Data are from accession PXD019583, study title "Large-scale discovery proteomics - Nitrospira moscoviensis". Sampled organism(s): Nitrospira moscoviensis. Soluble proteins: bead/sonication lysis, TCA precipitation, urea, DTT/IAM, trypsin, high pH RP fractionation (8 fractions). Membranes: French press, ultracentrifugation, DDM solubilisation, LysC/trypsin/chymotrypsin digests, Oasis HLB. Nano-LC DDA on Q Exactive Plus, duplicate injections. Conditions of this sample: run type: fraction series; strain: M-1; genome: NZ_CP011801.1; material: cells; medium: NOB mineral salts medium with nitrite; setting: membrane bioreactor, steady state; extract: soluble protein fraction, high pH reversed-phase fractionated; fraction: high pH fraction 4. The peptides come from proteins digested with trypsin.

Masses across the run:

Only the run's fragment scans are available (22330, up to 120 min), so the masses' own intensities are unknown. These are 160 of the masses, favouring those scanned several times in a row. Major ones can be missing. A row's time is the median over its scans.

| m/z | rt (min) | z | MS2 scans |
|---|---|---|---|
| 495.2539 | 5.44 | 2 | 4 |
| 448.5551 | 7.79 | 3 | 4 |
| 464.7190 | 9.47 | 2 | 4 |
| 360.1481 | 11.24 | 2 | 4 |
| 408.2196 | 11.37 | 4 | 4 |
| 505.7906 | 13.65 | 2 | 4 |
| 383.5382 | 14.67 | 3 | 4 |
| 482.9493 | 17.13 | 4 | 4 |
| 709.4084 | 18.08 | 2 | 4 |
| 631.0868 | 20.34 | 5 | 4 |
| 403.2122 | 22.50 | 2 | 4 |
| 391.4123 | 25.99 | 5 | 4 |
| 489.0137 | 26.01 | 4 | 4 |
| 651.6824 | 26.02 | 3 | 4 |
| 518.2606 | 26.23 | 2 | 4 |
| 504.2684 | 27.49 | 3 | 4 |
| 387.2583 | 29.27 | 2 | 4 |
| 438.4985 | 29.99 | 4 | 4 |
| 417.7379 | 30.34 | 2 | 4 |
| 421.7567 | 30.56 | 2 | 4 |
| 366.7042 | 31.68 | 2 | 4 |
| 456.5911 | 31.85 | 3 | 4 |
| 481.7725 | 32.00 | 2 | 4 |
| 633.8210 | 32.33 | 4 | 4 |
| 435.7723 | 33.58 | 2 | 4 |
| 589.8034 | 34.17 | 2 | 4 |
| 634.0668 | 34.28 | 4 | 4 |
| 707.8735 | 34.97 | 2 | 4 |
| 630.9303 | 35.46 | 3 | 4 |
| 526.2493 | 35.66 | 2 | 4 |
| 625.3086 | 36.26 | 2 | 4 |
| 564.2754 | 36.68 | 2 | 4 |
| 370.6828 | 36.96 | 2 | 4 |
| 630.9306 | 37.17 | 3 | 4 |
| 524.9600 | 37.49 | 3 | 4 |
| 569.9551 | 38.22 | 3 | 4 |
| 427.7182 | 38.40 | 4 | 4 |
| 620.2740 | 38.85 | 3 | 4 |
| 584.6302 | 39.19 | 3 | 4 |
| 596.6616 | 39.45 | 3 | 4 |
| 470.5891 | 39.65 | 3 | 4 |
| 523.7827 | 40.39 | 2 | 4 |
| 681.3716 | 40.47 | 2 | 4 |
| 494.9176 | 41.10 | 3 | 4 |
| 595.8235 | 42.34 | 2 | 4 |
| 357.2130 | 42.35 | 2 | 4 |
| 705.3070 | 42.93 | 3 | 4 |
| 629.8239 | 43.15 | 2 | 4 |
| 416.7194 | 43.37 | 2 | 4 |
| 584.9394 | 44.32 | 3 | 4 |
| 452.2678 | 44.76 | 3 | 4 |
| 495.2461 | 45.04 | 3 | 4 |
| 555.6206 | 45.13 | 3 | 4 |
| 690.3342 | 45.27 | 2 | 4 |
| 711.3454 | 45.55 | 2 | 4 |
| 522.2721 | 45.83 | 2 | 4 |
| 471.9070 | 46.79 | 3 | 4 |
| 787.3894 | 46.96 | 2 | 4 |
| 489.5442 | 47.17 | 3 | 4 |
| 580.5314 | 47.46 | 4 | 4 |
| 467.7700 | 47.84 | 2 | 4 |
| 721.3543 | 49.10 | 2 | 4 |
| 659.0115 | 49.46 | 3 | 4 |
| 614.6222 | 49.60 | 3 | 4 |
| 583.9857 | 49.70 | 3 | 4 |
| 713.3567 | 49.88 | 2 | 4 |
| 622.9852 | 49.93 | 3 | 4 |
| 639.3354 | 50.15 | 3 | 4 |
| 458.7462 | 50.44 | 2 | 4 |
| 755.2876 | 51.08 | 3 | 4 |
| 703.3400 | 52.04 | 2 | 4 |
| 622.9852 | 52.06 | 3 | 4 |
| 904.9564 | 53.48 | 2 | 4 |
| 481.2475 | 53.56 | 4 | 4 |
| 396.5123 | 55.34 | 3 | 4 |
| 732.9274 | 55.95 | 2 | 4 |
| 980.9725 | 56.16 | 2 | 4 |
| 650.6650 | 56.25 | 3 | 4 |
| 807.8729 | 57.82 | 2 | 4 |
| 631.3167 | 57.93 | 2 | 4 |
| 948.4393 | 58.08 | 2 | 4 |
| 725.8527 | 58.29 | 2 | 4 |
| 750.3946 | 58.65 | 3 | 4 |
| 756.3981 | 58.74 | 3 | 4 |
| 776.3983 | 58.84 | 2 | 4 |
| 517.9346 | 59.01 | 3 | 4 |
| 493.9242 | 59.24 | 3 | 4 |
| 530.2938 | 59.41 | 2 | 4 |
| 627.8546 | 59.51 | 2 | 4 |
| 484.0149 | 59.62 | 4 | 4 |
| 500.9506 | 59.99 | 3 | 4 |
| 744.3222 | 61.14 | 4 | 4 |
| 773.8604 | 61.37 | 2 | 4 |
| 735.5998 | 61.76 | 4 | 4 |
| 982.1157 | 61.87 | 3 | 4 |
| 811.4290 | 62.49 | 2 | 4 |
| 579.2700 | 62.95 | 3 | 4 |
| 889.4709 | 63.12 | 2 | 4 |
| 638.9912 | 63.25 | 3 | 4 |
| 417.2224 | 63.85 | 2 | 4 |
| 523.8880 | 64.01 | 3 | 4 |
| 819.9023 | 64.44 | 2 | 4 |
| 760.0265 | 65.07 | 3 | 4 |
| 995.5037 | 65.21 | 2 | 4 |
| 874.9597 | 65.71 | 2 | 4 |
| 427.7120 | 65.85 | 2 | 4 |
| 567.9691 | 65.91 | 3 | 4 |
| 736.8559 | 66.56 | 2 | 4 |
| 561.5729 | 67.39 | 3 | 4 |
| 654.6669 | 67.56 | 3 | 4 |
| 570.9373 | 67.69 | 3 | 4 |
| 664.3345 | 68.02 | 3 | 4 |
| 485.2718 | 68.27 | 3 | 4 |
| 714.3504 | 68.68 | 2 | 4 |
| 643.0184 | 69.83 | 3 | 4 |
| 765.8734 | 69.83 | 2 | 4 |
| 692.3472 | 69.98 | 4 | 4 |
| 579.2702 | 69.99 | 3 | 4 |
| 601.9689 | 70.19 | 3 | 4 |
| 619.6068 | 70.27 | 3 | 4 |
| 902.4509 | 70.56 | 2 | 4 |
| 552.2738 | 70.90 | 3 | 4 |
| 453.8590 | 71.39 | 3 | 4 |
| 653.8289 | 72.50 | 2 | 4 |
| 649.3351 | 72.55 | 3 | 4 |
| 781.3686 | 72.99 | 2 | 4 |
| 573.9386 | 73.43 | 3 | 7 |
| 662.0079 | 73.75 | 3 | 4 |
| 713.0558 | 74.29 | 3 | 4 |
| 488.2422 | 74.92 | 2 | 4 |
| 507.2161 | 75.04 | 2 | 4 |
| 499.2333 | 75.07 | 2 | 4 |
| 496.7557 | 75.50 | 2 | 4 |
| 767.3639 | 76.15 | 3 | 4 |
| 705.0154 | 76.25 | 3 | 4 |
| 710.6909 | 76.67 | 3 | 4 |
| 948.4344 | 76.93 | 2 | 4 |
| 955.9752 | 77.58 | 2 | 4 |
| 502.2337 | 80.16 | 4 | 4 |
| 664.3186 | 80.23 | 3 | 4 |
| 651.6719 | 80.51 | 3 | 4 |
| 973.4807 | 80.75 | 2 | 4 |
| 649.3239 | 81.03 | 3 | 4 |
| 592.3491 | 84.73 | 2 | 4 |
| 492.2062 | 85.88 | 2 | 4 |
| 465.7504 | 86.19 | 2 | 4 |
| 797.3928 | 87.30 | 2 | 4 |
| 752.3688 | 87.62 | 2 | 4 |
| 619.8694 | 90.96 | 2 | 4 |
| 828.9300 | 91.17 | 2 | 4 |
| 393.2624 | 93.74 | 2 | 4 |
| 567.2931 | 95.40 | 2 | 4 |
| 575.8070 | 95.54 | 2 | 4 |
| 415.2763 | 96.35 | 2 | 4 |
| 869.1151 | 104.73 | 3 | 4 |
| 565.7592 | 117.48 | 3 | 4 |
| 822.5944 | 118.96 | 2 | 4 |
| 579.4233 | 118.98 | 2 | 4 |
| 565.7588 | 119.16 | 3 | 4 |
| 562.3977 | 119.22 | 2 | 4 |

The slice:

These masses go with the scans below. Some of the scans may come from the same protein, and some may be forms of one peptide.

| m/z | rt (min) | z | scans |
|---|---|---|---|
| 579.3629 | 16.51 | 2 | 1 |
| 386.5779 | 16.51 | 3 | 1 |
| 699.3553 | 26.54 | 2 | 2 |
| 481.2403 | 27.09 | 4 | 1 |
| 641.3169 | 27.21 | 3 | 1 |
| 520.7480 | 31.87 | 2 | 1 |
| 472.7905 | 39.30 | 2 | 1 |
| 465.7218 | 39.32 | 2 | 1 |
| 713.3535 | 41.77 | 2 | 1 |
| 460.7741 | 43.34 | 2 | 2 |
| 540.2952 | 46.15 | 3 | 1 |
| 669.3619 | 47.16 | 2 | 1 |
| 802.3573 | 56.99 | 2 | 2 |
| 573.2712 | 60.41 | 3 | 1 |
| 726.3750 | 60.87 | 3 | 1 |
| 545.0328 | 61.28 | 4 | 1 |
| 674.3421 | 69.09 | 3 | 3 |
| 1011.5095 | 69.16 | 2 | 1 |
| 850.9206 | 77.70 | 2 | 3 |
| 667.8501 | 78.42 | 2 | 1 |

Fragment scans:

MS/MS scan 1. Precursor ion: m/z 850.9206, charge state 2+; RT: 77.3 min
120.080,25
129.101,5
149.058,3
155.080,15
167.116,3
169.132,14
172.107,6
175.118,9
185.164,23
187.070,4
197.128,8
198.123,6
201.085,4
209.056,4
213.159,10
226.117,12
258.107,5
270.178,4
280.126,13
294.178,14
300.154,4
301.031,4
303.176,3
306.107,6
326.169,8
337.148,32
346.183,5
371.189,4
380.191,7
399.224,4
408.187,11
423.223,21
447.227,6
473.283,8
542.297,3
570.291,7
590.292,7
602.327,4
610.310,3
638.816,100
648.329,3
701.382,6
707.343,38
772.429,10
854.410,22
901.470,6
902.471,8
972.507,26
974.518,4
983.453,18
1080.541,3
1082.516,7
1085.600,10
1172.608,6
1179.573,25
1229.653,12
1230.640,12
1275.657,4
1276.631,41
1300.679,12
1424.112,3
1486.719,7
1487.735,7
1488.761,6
Explained peaks:
ion	m/z
y11^2+	638.816
y11	1276.631
y6	707.343
b4-NH3	337.148
F immonium	120.080
y10	1179.573
y7	854.410
int. PPVE	423.223
y8	983.453
int. PG	155.080
int. PV-CO	169.132
int. PPV	294.178
b3-NH3	280.126
int. APG	226.117
b5-NH3	408.187
y1	175.118
int. PVE	326.169
int. PV	197.128
y10^2+	590.292
y9	1082.516
int. PPVEF	570.291
y4	447.227
a2	172.107
y3	346.183
Possible sequences:
- QAPGAPPVEFPYTGNR: almost certain, 99%
Protein: Uncharacterized protein (NITMOv2_0732, A0A0K2G884)

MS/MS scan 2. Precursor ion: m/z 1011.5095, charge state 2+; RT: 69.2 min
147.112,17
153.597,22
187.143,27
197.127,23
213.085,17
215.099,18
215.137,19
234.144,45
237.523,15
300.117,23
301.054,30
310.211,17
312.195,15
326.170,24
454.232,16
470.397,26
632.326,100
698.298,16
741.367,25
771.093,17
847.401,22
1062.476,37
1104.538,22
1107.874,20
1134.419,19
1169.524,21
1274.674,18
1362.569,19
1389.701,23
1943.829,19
Explained peaks:
ion	m/z
y6	632.326
y2	234.144
a2	187.143
y14^2+	741.367
int. IPD	326.170
b2-H2O	197.127
b13	1389.701
int. DPS	300.117
y16^2+	847.401
y11	1169.524
b2	215.137
b12	1274.674
int. PD	213.085
y1	147.112
b3-H2O	310.211
Possible sequences:
- LTIPDLQAHDGLDPSDVSK picked at isotope +1: highly likely, 90%
Protein: Phenylalanine--tRNA ligase alpha subunit (pheS, A0A0K2G826)

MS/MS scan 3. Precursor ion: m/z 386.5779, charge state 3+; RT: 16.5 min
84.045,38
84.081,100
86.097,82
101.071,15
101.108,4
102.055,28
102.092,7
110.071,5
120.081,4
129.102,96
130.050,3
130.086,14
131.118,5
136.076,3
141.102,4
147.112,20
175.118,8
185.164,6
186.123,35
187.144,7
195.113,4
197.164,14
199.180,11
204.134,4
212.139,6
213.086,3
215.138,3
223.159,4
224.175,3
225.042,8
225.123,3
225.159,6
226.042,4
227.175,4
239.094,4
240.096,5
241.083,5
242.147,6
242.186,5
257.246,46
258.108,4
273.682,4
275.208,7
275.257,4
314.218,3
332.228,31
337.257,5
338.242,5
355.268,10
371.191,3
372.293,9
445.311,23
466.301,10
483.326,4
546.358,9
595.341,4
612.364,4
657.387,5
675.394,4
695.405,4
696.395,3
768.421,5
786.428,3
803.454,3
Explained peaks:
ion	m/z
K-NH3 immonium	84.081
y1-H2O	129.102
L/I immonium	86.097
E-H2O immonium	84.045
y3	332.228
E immonium	102.055
y4	445.311
y1	147.112
Q immonium	101.071
y1-NH3	130.086
b4-NH3	466.301
b3	355.268
y5	546.358
y2	275.208
b2-NH3	225.159
b3-NH3	338.242
b2	242.186
y6-H2O	657.387
b3-H2O	337.257
a1	101.108
y6	675.394
y4^2+	223.159
b4	483.326
b5-NH3	595.341
y5^2+	273.682
b5	612.364
b6-H2O	695.405
y7	803.454
b2-H2O	224.175
y3-H2O	314.218
y7-NH3	786.428
b6-NH3	696.395
int. LQE	371.191
Possible sequences:
- KLLQETLGKK: almost certain, 99%
Protein: GYD family protein (NITMOv2_0430, A0A0K2G7B1)

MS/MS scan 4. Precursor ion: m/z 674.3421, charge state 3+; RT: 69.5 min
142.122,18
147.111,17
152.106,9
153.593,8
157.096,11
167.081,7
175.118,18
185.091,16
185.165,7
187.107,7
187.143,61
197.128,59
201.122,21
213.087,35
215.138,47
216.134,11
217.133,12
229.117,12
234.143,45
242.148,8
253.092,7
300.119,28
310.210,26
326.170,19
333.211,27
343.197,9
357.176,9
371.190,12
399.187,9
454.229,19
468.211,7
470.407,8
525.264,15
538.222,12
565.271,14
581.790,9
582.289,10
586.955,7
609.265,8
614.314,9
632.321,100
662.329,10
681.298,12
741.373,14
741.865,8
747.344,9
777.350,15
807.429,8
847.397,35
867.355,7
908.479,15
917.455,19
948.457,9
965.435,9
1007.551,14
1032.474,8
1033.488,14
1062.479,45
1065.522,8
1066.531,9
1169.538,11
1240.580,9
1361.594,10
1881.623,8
Explained peaks:
ion	m/z
y6	632.321
a2	187.143
b2-H2O	197.128
b2	215.138
y2	234.143
int. PD	213.087
y16^2+	847.397
int. DPS	300.119
y3	333.211
b3-H2O	310.210
int. DL-CO	201.122
int. IPD	326.170
int. PDLQ	454.229
y9	917.455
y1	147.111
int. PS	185.091
int. PDLQA	525.264
y14^2+	741.373
y16^3+	565.271
int. DL	229.117
y2-H2O	216.134
int. PS-CO	157.096
y11	1169.538
y6-H2O	614.314
int. DLQ	357.176
int. PSDV	399.187
y7	747.344
y12	1240.580
int. LQ	242.148
y10	1032.474
int. HD	253.092
int. VS	187.107
int. PS-H2O	167.081
Possible sequences:
- LTIPDLQAHDGLDPSDVSK: almost certain, 99%
Protein: Phenylalanine--tRNA ligase alpha subunit (pheS, A0A0K2G826)

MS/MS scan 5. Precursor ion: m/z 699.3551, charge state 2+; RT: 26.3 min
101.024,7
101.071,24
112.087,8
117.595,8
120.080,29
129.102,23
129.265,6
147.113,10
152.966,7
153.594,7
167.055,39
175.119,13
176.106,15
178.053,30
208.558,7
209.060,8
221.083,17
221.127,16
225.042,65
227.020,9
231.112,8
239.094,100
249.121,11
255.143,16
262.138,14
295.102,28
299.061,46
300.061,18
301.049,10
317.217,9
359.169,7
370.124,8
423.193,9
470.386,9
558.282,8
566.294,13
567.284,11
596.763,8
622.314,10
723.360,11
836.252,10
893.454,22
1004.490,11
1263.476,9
Explained peaks:
ion	m/z
F immonium	120.080
Q immonium	101.071
y1-H2O	129.102
y8	893.454
a2	221.127
y2	262.138
y10-H2O^2+	566.294
y6	723.360
y9-NH3	1004.490
b2	249.121
y1	147.113
y5	622.314
b2-H2O	231.112
b3-H2O	359.169
Possible sequences:
- FTQQGLTTMKDK: highly likely, 90%
Protein: GYD family protein (NITMOv2_0430, A0A0K2G7B1)

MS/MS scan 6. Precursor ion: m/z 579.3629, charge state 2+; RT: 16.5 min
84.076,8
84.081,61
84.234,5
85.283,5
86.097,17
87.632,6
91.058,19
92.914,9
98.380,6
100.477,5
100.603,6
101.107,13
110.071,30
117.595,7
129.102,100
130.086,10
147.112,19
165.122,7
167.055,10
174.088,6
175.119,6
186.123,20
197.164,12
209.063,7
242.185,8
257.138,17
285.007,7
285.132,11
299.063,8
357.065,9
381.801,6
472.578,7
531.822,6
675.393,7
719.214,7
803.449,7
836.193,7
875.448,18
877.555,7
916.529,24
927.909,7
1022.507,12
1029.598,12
The same neutral mass as scan 3, in a different charge state and at about the same time. Recurring here: that scan's b2, y1, y6 and y7.
Explained peaks:
ion	m/z
y1-H2O	129.102
K-NH3 immonium	84.081
y8	916.529
y1	147.112
L/I immonium	86.097
a1	101.107
y9	1029.598
y1-NH3	130.086
b2	242.185
y7	803.449
y6	675.393
Possible sequences:
- KLLQETLGKK: highly likely, 90%
Protein: GYD family protein (NITMOv2_0430, A0A0K2G7B1)

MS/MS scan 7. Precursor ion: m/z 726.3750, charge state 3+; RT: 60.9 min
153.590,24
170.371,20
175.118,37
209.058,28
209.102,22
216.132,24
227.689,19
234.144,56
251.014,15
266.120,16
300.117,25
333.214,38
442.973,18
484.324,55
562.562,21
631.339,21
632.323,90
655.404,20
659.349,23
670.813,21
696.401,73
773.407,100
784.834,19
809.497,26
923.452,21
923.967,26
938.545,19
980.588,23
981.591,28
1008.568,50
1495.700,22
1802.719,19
Compared with scan 4, this peptide measures about 156.10 Da heavier. Recurring here: scan 4's y2, y3 and y6.
Explained peaks:
ion	m/z
b14^2+	773.407
y6	632.323
b6	696.401
y2	234.144
b4	484.324
y3	333.214
b7	809.497
int. DPS	300.117
y2-H2O	216.132
b12^2+	659.349
int. AH	209.102
Possible sequences:
- RLTIPDLQAHDGLDPSDVSK: highly likely, 90%
Protein: Phenylalanine--tRNA ligase alpha subunit (pheS, A0A0K2G826)

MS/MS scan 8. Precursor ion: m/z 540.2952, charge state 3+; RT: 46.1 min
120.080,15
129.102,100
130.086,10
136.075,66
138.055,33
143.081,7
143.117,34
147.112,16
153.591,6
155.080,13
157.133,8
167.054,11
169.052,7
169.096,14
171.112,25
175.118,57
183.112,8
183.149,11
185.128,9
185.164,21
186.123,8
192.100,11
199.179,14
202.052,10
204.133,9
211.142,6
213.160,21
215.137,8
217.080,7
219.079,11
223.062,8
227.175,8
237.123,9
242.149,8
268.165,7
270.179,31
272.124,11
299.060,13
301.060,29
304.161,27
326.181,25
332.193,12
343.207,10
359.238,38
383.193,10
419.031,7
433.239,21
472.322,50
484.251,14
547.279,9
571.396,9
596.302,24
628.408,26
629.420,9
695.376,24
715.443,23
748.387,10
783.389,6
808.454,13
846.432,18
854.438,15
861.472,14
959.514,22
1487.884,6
Explained peaks:
ion	m/z
Y immonium	136.075
y1	175.118
y4	472.322
y3	359.238
int. GVI	270.179
y6	628.408
y7	715.443
y9	959.514
int. PAVD	383.193
a2	237.123
y5	571.396
int. PAV	268.165
Possible sequences:
- YTKPAVDESGVIAIR: almost certain, 99%
Protein: DNA mismatch repair protein MutS (mutS, A0A0K2GIR2)

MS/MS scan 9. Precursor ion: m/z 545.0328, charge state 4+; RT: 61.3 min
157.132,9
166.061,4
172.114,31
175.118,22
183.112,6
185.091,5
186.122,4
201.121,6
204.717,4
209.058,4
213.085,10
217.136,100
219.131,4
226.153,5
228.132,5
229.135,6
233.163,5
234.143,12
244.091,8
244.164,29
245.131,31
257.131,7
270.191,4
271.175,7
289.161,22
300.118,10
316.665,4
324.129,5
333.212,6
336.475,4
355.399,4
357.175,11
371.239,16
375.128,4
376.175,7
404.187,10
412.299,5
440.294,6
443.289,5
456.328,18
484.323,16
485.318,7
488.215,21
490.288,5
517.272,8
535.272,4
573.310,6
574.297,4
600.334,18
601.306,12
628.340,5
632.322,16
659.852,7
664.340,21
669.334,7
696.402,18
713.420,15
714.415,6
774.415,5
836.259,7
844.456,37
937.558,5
Same neutral mass as scan 7, in a different charge state and at about the same time. Shared peaks include that scan's b4, b6, y2, y3 and y6.
Explained peaks:
ion	m/z
a4	456.328
b6	696.402
b4	484.323
y6	632.322
b3	371.239
y2	234.143
y3	333.212
y5	535.272
y6^2+	316.665
b3^2+	186.122
b2	270.191
Possible sequences:
- RLTIPDLQAHDGLDPSDVSK: highly likely, 90%
Protein: Phenylalanine--tRNA ligase alpha subunit (pheS, A0A0K2G826)

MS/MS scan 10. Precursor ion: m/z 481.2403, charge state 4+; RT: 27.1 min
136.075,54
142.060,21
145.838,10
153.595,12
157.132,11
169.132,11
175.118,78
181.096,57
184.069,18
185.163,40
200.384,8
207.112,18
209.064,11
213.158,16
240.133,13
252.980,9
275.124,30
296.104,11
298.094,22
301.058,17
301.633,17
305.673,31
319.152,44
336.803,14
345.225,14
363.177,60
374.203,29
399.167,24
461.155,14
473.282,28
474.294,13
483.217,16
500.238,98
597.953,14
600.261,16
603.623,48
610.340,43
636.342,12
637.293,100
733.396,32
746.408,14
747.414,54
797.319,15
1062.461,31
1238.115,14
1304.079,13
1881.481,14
Explained peaks:
ion	m/z
y1	175.118
y15^3+	603.623
y5	610.340
y5^2+	305.673
y6^2+	374.203
y4	473.282
y3	345.225
Possible sequences:
- LC[Carbamidomethyl]ERPVASFDHHQAVR: highly likely, 90%
Protein: DNA mismatch repair protein MutS (mutS, A0A0K2GIR2)

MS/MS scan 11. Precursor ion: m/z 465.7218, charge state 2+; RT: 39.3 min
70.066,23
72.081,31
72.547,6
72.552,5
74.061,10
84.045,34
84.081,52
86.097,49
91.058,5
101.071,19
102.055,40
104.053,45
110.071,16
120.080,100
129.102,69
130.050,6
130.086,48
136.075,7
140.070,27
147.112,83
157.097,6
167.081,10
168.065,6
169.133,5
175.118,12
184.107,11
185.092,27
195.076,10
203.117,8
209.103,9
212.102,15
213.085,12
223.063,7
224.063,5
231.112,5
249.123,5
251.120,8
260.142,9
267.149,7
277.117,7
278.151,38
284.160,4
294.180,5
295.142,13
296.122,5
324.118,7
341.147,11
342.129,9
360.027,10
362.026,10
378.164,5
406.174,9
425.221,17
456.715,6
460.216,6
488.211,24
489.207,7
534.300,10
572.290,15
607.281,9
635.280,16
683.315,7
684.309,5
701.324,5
Explained peaks:
ion	m/z
F immonium	120.080
y1	147.112
y1-H2O	129.102
K-NH3 immonium	84.081
y1-NH3	130.086
M immonium	104.053
E immonium	102.055
y2	278.151
E-H2O immonium	84.045
b4-H2O	488.211
a1	101.071
y3	425.221
b5-H2O	635.280
b2-H2O	212.102
y4	572.290
int. FF	295.142
b2-NH3	213.085
b3-H2O	341.147
T immonium	74.061
b3-NH3	342.129
y2-H2O	260.142
int. EF	277.117
int. FF-CO	267.149
b4-NH3	489.207
y5-H2O	683.315
prec-H2O^2+	456.715
int. TEF	378.164
y5	701.324
int. EF-CO	249.123
y5-NH3	684.309
Possible sequences:
- QTEFFMK: almost certain, 99%
Protein: CBS domain-containing protein (NITMOv2_3858, A0A0K2GH08)

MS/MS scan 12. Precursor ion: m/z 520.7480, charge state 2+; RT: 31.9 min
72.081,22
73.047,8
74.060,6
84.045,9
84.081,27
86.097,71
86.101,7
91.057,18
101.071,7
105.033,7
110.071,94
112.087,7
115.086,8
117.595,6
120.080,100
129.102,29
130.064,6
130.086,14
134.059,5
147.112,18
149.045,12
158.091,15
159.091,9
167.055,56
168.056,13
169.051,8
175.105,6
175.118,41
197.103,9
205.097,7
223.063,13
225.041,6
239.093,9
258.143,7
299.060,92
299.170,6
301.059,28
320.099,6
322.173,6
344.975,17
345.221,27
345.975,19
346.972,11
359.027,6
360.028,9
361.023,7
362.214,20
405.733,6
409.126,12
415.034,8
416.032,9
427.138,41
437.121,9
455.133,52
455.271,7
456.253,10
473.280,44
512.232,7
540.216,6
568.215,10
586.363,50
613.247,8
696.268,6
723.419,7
Explained peaks:
ion	m/z
H immonium	110.071
L/I immonium	86.097
b4	455.133
y5	586.363
y4	473.280
y1	175.118
a4	427.138
y3	345.221
y6^2+	362.214
y1-NH3	158.091
y4-NH3	456.253
b5	568.215
b4-H2O	437.121
Q-NH3 immonium	84.045
Q immonium	101.071
y6	723.419
prec-NH3^2+	512.232
R-NH3 immonium	112.087
y4-H2O	455.271
b6	696.268
a5	540.216
y7^2+	405.733
int. LQG	299.170
Possible sequences:
- C[Pyro-carbamidomethyl]SSHLQGLR: more likely than not, 70%
- another sequence or form: less likely, 30%
Protein: Uncharacterized protein (NITMOv2_1004, A0A0K2G8Z6), if the peptide is right

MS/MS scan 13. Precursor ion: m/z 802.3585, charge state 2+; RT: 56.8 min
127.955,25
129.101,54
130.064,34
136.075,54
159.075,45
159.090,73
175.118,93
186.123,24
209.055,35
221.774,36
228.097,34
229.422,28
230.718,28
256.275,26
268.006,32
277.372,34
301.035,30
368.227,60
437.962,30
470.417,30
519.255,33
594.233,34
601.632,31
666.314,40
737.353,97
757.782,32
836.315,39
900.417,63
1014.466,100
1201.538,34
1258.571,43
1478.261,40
Explained peaks:
ion	m/z
y8	1014.466
y6	737.353
y1	175.118
W immonium	159.090
y7	900.417
Y immonium	136.075
b2	159.075
y5	666.314
b3-H2O	228.097
y4	519.255
Possible sequences:
- TGSTGWNYAFNTER: almost certain, 99%
Protein: Phenylalanine--tRNA ligase alpha subunit (pheS, A0A0K2G826)

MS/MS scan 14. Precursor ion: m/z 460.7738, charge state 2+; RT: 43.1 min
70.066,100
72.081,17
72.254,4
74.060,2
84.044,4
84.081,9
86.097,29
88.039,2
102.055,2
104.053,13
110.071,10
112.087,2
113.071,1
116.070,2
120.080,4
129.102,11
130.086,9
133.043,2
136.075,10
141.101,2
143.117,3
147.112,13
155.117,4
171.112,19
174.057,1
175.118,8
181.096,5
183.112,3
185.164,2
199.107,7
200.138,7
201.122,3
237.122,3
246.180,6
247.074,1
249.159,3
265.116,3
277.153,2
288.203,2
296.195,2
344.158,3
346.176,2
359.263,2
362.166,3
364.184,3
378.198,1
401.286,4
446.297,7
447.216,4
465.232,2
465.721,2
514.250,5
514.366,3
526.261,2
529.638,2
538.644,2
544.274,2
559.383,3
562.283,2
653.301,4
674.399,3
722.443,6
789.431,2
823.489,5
Explained peaks:
ion	m/z
P immonium	70.066
L/I immonium	86.097
a2	171.112
V immonium	72.081
y1	147.112
y1-H2O	129.102
Y immonium	136.075
K-NH3 immonium	84.081
y1-NH3	130.086
b2	199.107
y4	446.297
y2	246.180
y6	722.443
b2-H2O	181.096
y7	823.489
int. YIS	364.184
int. TY	265.116
int. IS	201.122
b3-H2O	344.158
int. YI-CO	249.159
y5	559.383
int. IS-H2O	183.112
int. TY-CO	237.122
b3	362.166
int. YIS-H2O	346.176
int. YI	277.153
T immonium	74.060
y3	359.263
b5	562.283
int. TYIS	465.232
b5-H2O	544.274
int. TYI	378.198
Possible sequences:
- PTYISLVK: almost certain, 99%
Protein: GYD family protein (NITMOv2_0430, A0A0K2G7B1)

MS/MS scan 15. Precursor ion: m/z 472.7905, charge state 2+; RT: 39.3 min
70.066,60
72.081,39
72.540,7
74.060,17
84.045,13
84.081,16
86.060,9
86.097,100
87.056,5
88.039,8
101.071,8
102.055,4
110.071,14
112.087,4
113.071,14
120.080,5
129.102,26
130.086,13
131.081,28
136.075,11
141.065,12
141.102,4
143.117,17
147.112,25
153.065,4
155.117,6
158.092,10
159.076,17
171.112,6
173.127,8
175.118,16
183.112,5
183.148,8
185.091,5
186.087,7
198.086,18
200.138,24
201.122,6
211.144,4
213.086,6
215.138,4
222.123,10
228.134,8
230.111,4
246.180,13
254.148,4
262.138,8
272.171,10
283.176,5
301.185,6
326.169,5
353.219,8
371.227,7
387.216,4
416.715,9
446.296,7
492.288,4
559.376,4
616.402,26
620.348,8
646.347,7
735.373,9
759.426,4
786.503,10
Explained peaks:
ion	m/z
L/I immonium	86.097
V immonium	72.081
a2	131.081
y6	616.402
y1-H2O	129.102
y1	147.112
b3-H2O	198.086
T immonium	74.060
b2	159.076
K-NH3 immonium	84.081
y2	246.180
y1-NH3	130.086
b2-H2O	141.065
y8	786.503
int. GLG	228.134
int. GLTV	371.227
y4	446.296
y5	559.376
Possible sequences:
- GTGLGLTVVK: almost certain, 99%
Protein: histidine kinase (NITMOv2_3991, A0A0K2GHE1)
Likely also present: LPDQVFAR/2 at m/z 473.26, with y1 175.118, b2 211.144, b3 326.169, y4 492.288, y5 620.348, y6 735.373

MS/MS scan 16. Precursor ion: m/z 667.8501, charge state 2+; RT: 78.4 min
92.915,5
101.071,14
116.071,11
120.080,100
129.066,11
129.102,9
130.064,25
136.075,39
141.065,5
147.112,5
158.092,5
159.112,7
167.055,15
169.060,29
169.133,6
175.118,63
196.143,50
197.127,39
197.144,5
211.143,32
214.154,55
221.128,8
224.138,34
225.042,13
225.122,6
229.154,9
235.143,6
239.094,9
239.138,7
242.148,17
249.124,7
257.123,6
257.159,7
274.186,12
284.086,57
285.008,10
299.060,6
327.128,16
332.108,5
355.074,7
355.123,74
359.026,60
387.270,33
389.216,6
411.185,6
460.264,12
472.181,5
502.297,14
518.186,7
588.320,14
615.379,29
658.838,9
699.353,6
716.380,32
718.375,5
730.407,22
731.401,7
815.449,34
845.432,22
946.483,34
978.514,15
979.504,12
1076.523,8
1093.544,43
Explained peaks:
ion	m/z
F immonium	120.080
y1	175.118
a2	214.154
y9	1093.544
b2-H2O	224.138
y8	946.483
y3	387.270
y5	615.379
y6	730.407
y7	845.432
b2	242.148
y4	502.297
a1	101.071
y2	274.186
prec-H2O^2+	658.838
int. FT-CO	221.128
y9-NH3	1076.523
y2-NH3	257.159
int. FT	249.124
b3	389.216
b2-NH3	225.122
y1-NH3	158.092
int. TDD	332.108
Possible sequences:
- QLFTDDLDLVR: almost certain, 99%
Protein: Phenylalanine--tRNA ligase alpha subunit (pheS, A0A0K2G826)

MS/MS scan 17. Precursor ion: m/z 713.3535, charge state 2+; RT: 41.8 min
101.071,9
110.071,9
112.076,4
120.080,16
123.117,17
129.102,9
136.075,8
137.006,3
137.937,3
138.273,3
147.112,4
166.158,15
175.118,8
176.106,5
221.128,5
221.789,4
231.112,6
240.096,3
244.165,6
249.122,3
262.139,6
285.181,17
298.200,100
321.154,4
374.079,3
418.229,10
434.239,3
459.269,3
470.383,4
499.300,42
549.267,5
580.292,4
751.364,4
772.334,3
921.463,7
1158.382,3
Compared with scan 5, this peptide measures about 28.00 Da heavier. Recurring here: that scan's b2, y1 and y2. Shifted by that mass: scan 5's y6 to 751.364, y8 to 921.463.
Explained peaks:
ion	m/z
F immonium	120.080
y3	418.229
Q immonium	101.071
y1-H2O	129.102
y8	921.463
b2-H2O	231.112
y2	262.139
y4	549.267
a2	221.128
y6	751.364
y1	147.112
y10-H2O^2+	580.292
b2	249.122
Possible sequences:
- FTQQGLTTMK[Formyl]DK: highly likely, 90%
Protein: GYD family protein (NITMOv2_0430, A0A0K2G7B1)

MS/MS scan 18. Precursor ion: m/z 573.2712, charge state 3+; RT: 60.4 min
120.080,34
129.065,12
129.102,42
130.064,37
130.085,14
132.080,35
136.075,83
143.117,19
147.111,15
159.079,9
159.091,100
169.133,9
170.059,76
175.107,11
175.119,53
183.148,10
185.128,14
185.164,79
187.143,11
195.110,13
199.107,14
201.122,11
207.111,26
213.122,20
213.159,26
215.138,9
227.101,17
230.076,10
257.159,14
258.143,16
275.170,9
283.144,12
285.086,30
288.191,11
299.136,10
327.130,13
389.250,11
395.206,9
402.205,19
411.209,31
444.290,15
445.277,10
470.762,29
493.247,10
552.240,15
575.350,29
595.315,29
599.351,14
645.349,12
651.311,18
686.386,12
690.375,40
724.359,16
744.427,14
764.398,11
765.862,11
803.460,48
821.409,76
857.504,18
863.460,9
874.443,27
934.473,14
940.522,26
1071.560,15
Explained peaks:
ion	m/z
W immonium	159.091
y1	175.119
y7	803.460
y6	690.375
y5	575.350
y8^2+	470.762
y8	940.522
y9	1071.560
y3	389.250
y13^2+	765.862
Possible sequences:
- WDNETMHLDSVTIR picked at isotope +1: almost certain, 99%
Protein: DNA mismatch repair protein MutS (mutS, A0A0K2GIR2)

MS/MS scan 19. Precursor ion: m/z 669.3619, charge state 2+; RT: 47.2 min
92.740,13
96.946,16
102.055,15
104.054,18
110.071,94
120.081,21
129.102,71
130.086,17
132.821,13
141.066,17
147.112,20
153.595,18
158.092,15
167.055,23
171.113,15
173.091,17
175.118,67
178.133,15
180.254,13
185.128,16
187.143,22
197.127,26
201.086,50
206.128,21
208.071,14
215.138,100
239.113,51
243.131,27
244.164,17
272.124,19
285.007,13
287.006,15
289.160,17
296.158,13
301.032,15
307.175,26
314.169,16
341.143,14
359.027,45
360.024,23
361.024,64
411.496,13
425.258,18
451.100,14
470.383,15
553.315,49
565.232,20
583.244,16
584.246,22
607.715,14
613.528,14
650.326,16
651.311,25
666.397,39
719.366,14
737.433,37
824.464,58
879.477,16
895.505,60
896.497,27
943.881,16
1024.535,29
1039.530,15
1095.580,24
Explained peaks:
ion	m/z
a2	215.138
H immonium	110.071
y1	175.118
y9	895.505
y8	824.464
y5	553.315
y6	666.397
y7	737.433
y10	1024.535
b2	243.131
y11	1095.580
int. AEA	272.124
y3	425.258
b3	314.169
y1-NH3	158.092
a1	102.055
b3-H2O	296.158
Possible sequences:
- ELAEASALGALHR: almost certain, 99%
Protein: histidine kinase (NITMOv2_3991, A0A0K2GHE1)

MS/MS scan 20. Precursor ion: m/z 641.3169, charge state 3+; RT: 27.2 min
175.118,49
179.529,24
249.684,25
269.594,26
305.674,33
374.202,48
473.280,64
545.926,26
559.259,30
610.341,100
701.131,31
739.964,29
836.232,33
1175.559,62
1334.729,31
Same neutral mass as scan 10, in a different charge state and at about the same time. Shared peaks include that scan's y1, y4, y5, y5^2+ and y6^2+.
Explained peaks:
ion	m/z
y5	610.341
y4	473.280
b10	1175.559
y1	175.118
y6^2+	374.202
y5^2+	305.674
b4	559.259
Possible sequences:
- LC[Carbamidomethyl]ERPVASFDHHQAVR: highly likely, 90%
Protein: DNA mismatch repair protein MutS (mutS, A0A0K2GIR2)

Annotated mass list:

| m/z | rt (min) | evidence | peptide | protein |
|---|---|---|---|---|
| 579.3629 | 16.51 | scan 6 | KLLQETLGKK | GYD family protein (A0A0K2G7B1) |
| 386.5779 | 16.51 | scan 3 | KLLQETLGKK | GYD family protein (A0A0K2G7B1) |
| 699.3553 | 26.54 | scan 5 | FTQQGLTTMKDK | GYD family protein (A0A0K2G7B1) |
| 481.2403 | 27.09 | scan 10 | LC[Carbamidomethyl]ERPVASFDHHQAVR | mutS |
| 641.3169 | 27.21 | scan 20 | LC[Carbamidomethyl]ERPVASFDHHQAVR | mutS |
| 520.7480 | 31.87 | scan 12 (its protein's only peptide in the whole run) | C[Pyro-carbamidomethyl]SSHLQGLR (uncertain) | Uncharacterized protein (A0A0K2G8Z6), if the peptide is right (rests on one peptide) |
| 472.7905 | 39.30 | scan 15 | GTGLGLTVVK | histidine kinase (A0A0K2GHE1) |
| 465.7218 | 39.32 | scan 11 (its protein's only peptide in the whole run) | QTEFFMK | CBS domain-containing protein (A0A0K2GH08) (rests on one peptide) |
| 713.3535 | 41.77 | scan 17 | FTQQGLTTMK[Formyl]DK | GYD family protein (A0A0K2G7B1) |
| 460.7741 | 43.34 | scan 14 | PTYISLVK | GYD family protein (A0A0K2G7B1) |
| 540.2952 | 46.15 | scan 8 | YTKPAVDESGVIAIR | mutS |
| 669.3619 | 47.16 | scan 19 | ELAEASALGALHR | histidine kinase (A0A0K2GHE1) |
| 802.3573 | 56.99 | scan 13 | TGSTGWNYAFNTER | pheS |
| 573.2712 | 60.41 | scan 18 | WDNETMHLDSVTIR picked at isotope +1 | mutS |
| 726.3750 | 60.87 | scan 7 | RLTIPDLQAHDGLDPSDVSK | pheS |
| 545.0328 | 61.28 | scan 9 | RLTIPDLQAHDGLDPSDVSK | pheS |
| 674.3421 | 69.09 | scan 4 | LTIPDLQAHDGLDPSDVSK | pheS |
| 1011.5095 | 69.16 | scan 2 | LTIPDLQAHDGLDPSDVSK picked at isotope +1 | pheS |
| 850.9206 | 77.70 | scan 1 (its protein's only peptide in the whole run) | QAPGAPPVEFPYTGNR | Uncharacterized protein (A0A0K2G884) (rests on one peptide) |
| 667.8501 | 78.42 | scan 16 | QLFTDDLDLVR | pheS |

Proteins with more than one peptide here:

- Scans 2, 4, 7, 9, 13 and 16: 4 peptides of Phenylalanine--tRNA ligase alpha subunit (pheS, A0A0K2G826). These scans cover residues 102-121, 340-353 and 505-515 of its 521 residues.
- Scans 3, 5, 6, 14 and 17: 3 peptides of GYD family protein (NITMOv2_0430, A0A0K2G7B1). These scans cover residues 2-21 and 92-101 of its 101 residues.
- Scans 8, 10, 18 and 20: 3 peptides of DNA mismatch repair protein MutS (mutS, A0A0K2GIR2). These scans cover residues 204-219, 271-284 and 585-599 of its 884 residues.
- Scans 15 and 19: 2 peptides of histidine kinase (NITMOv2_3991, A0A0K2GHE1). These scans cover residues 133-145 and 591-600 of its 637 residues.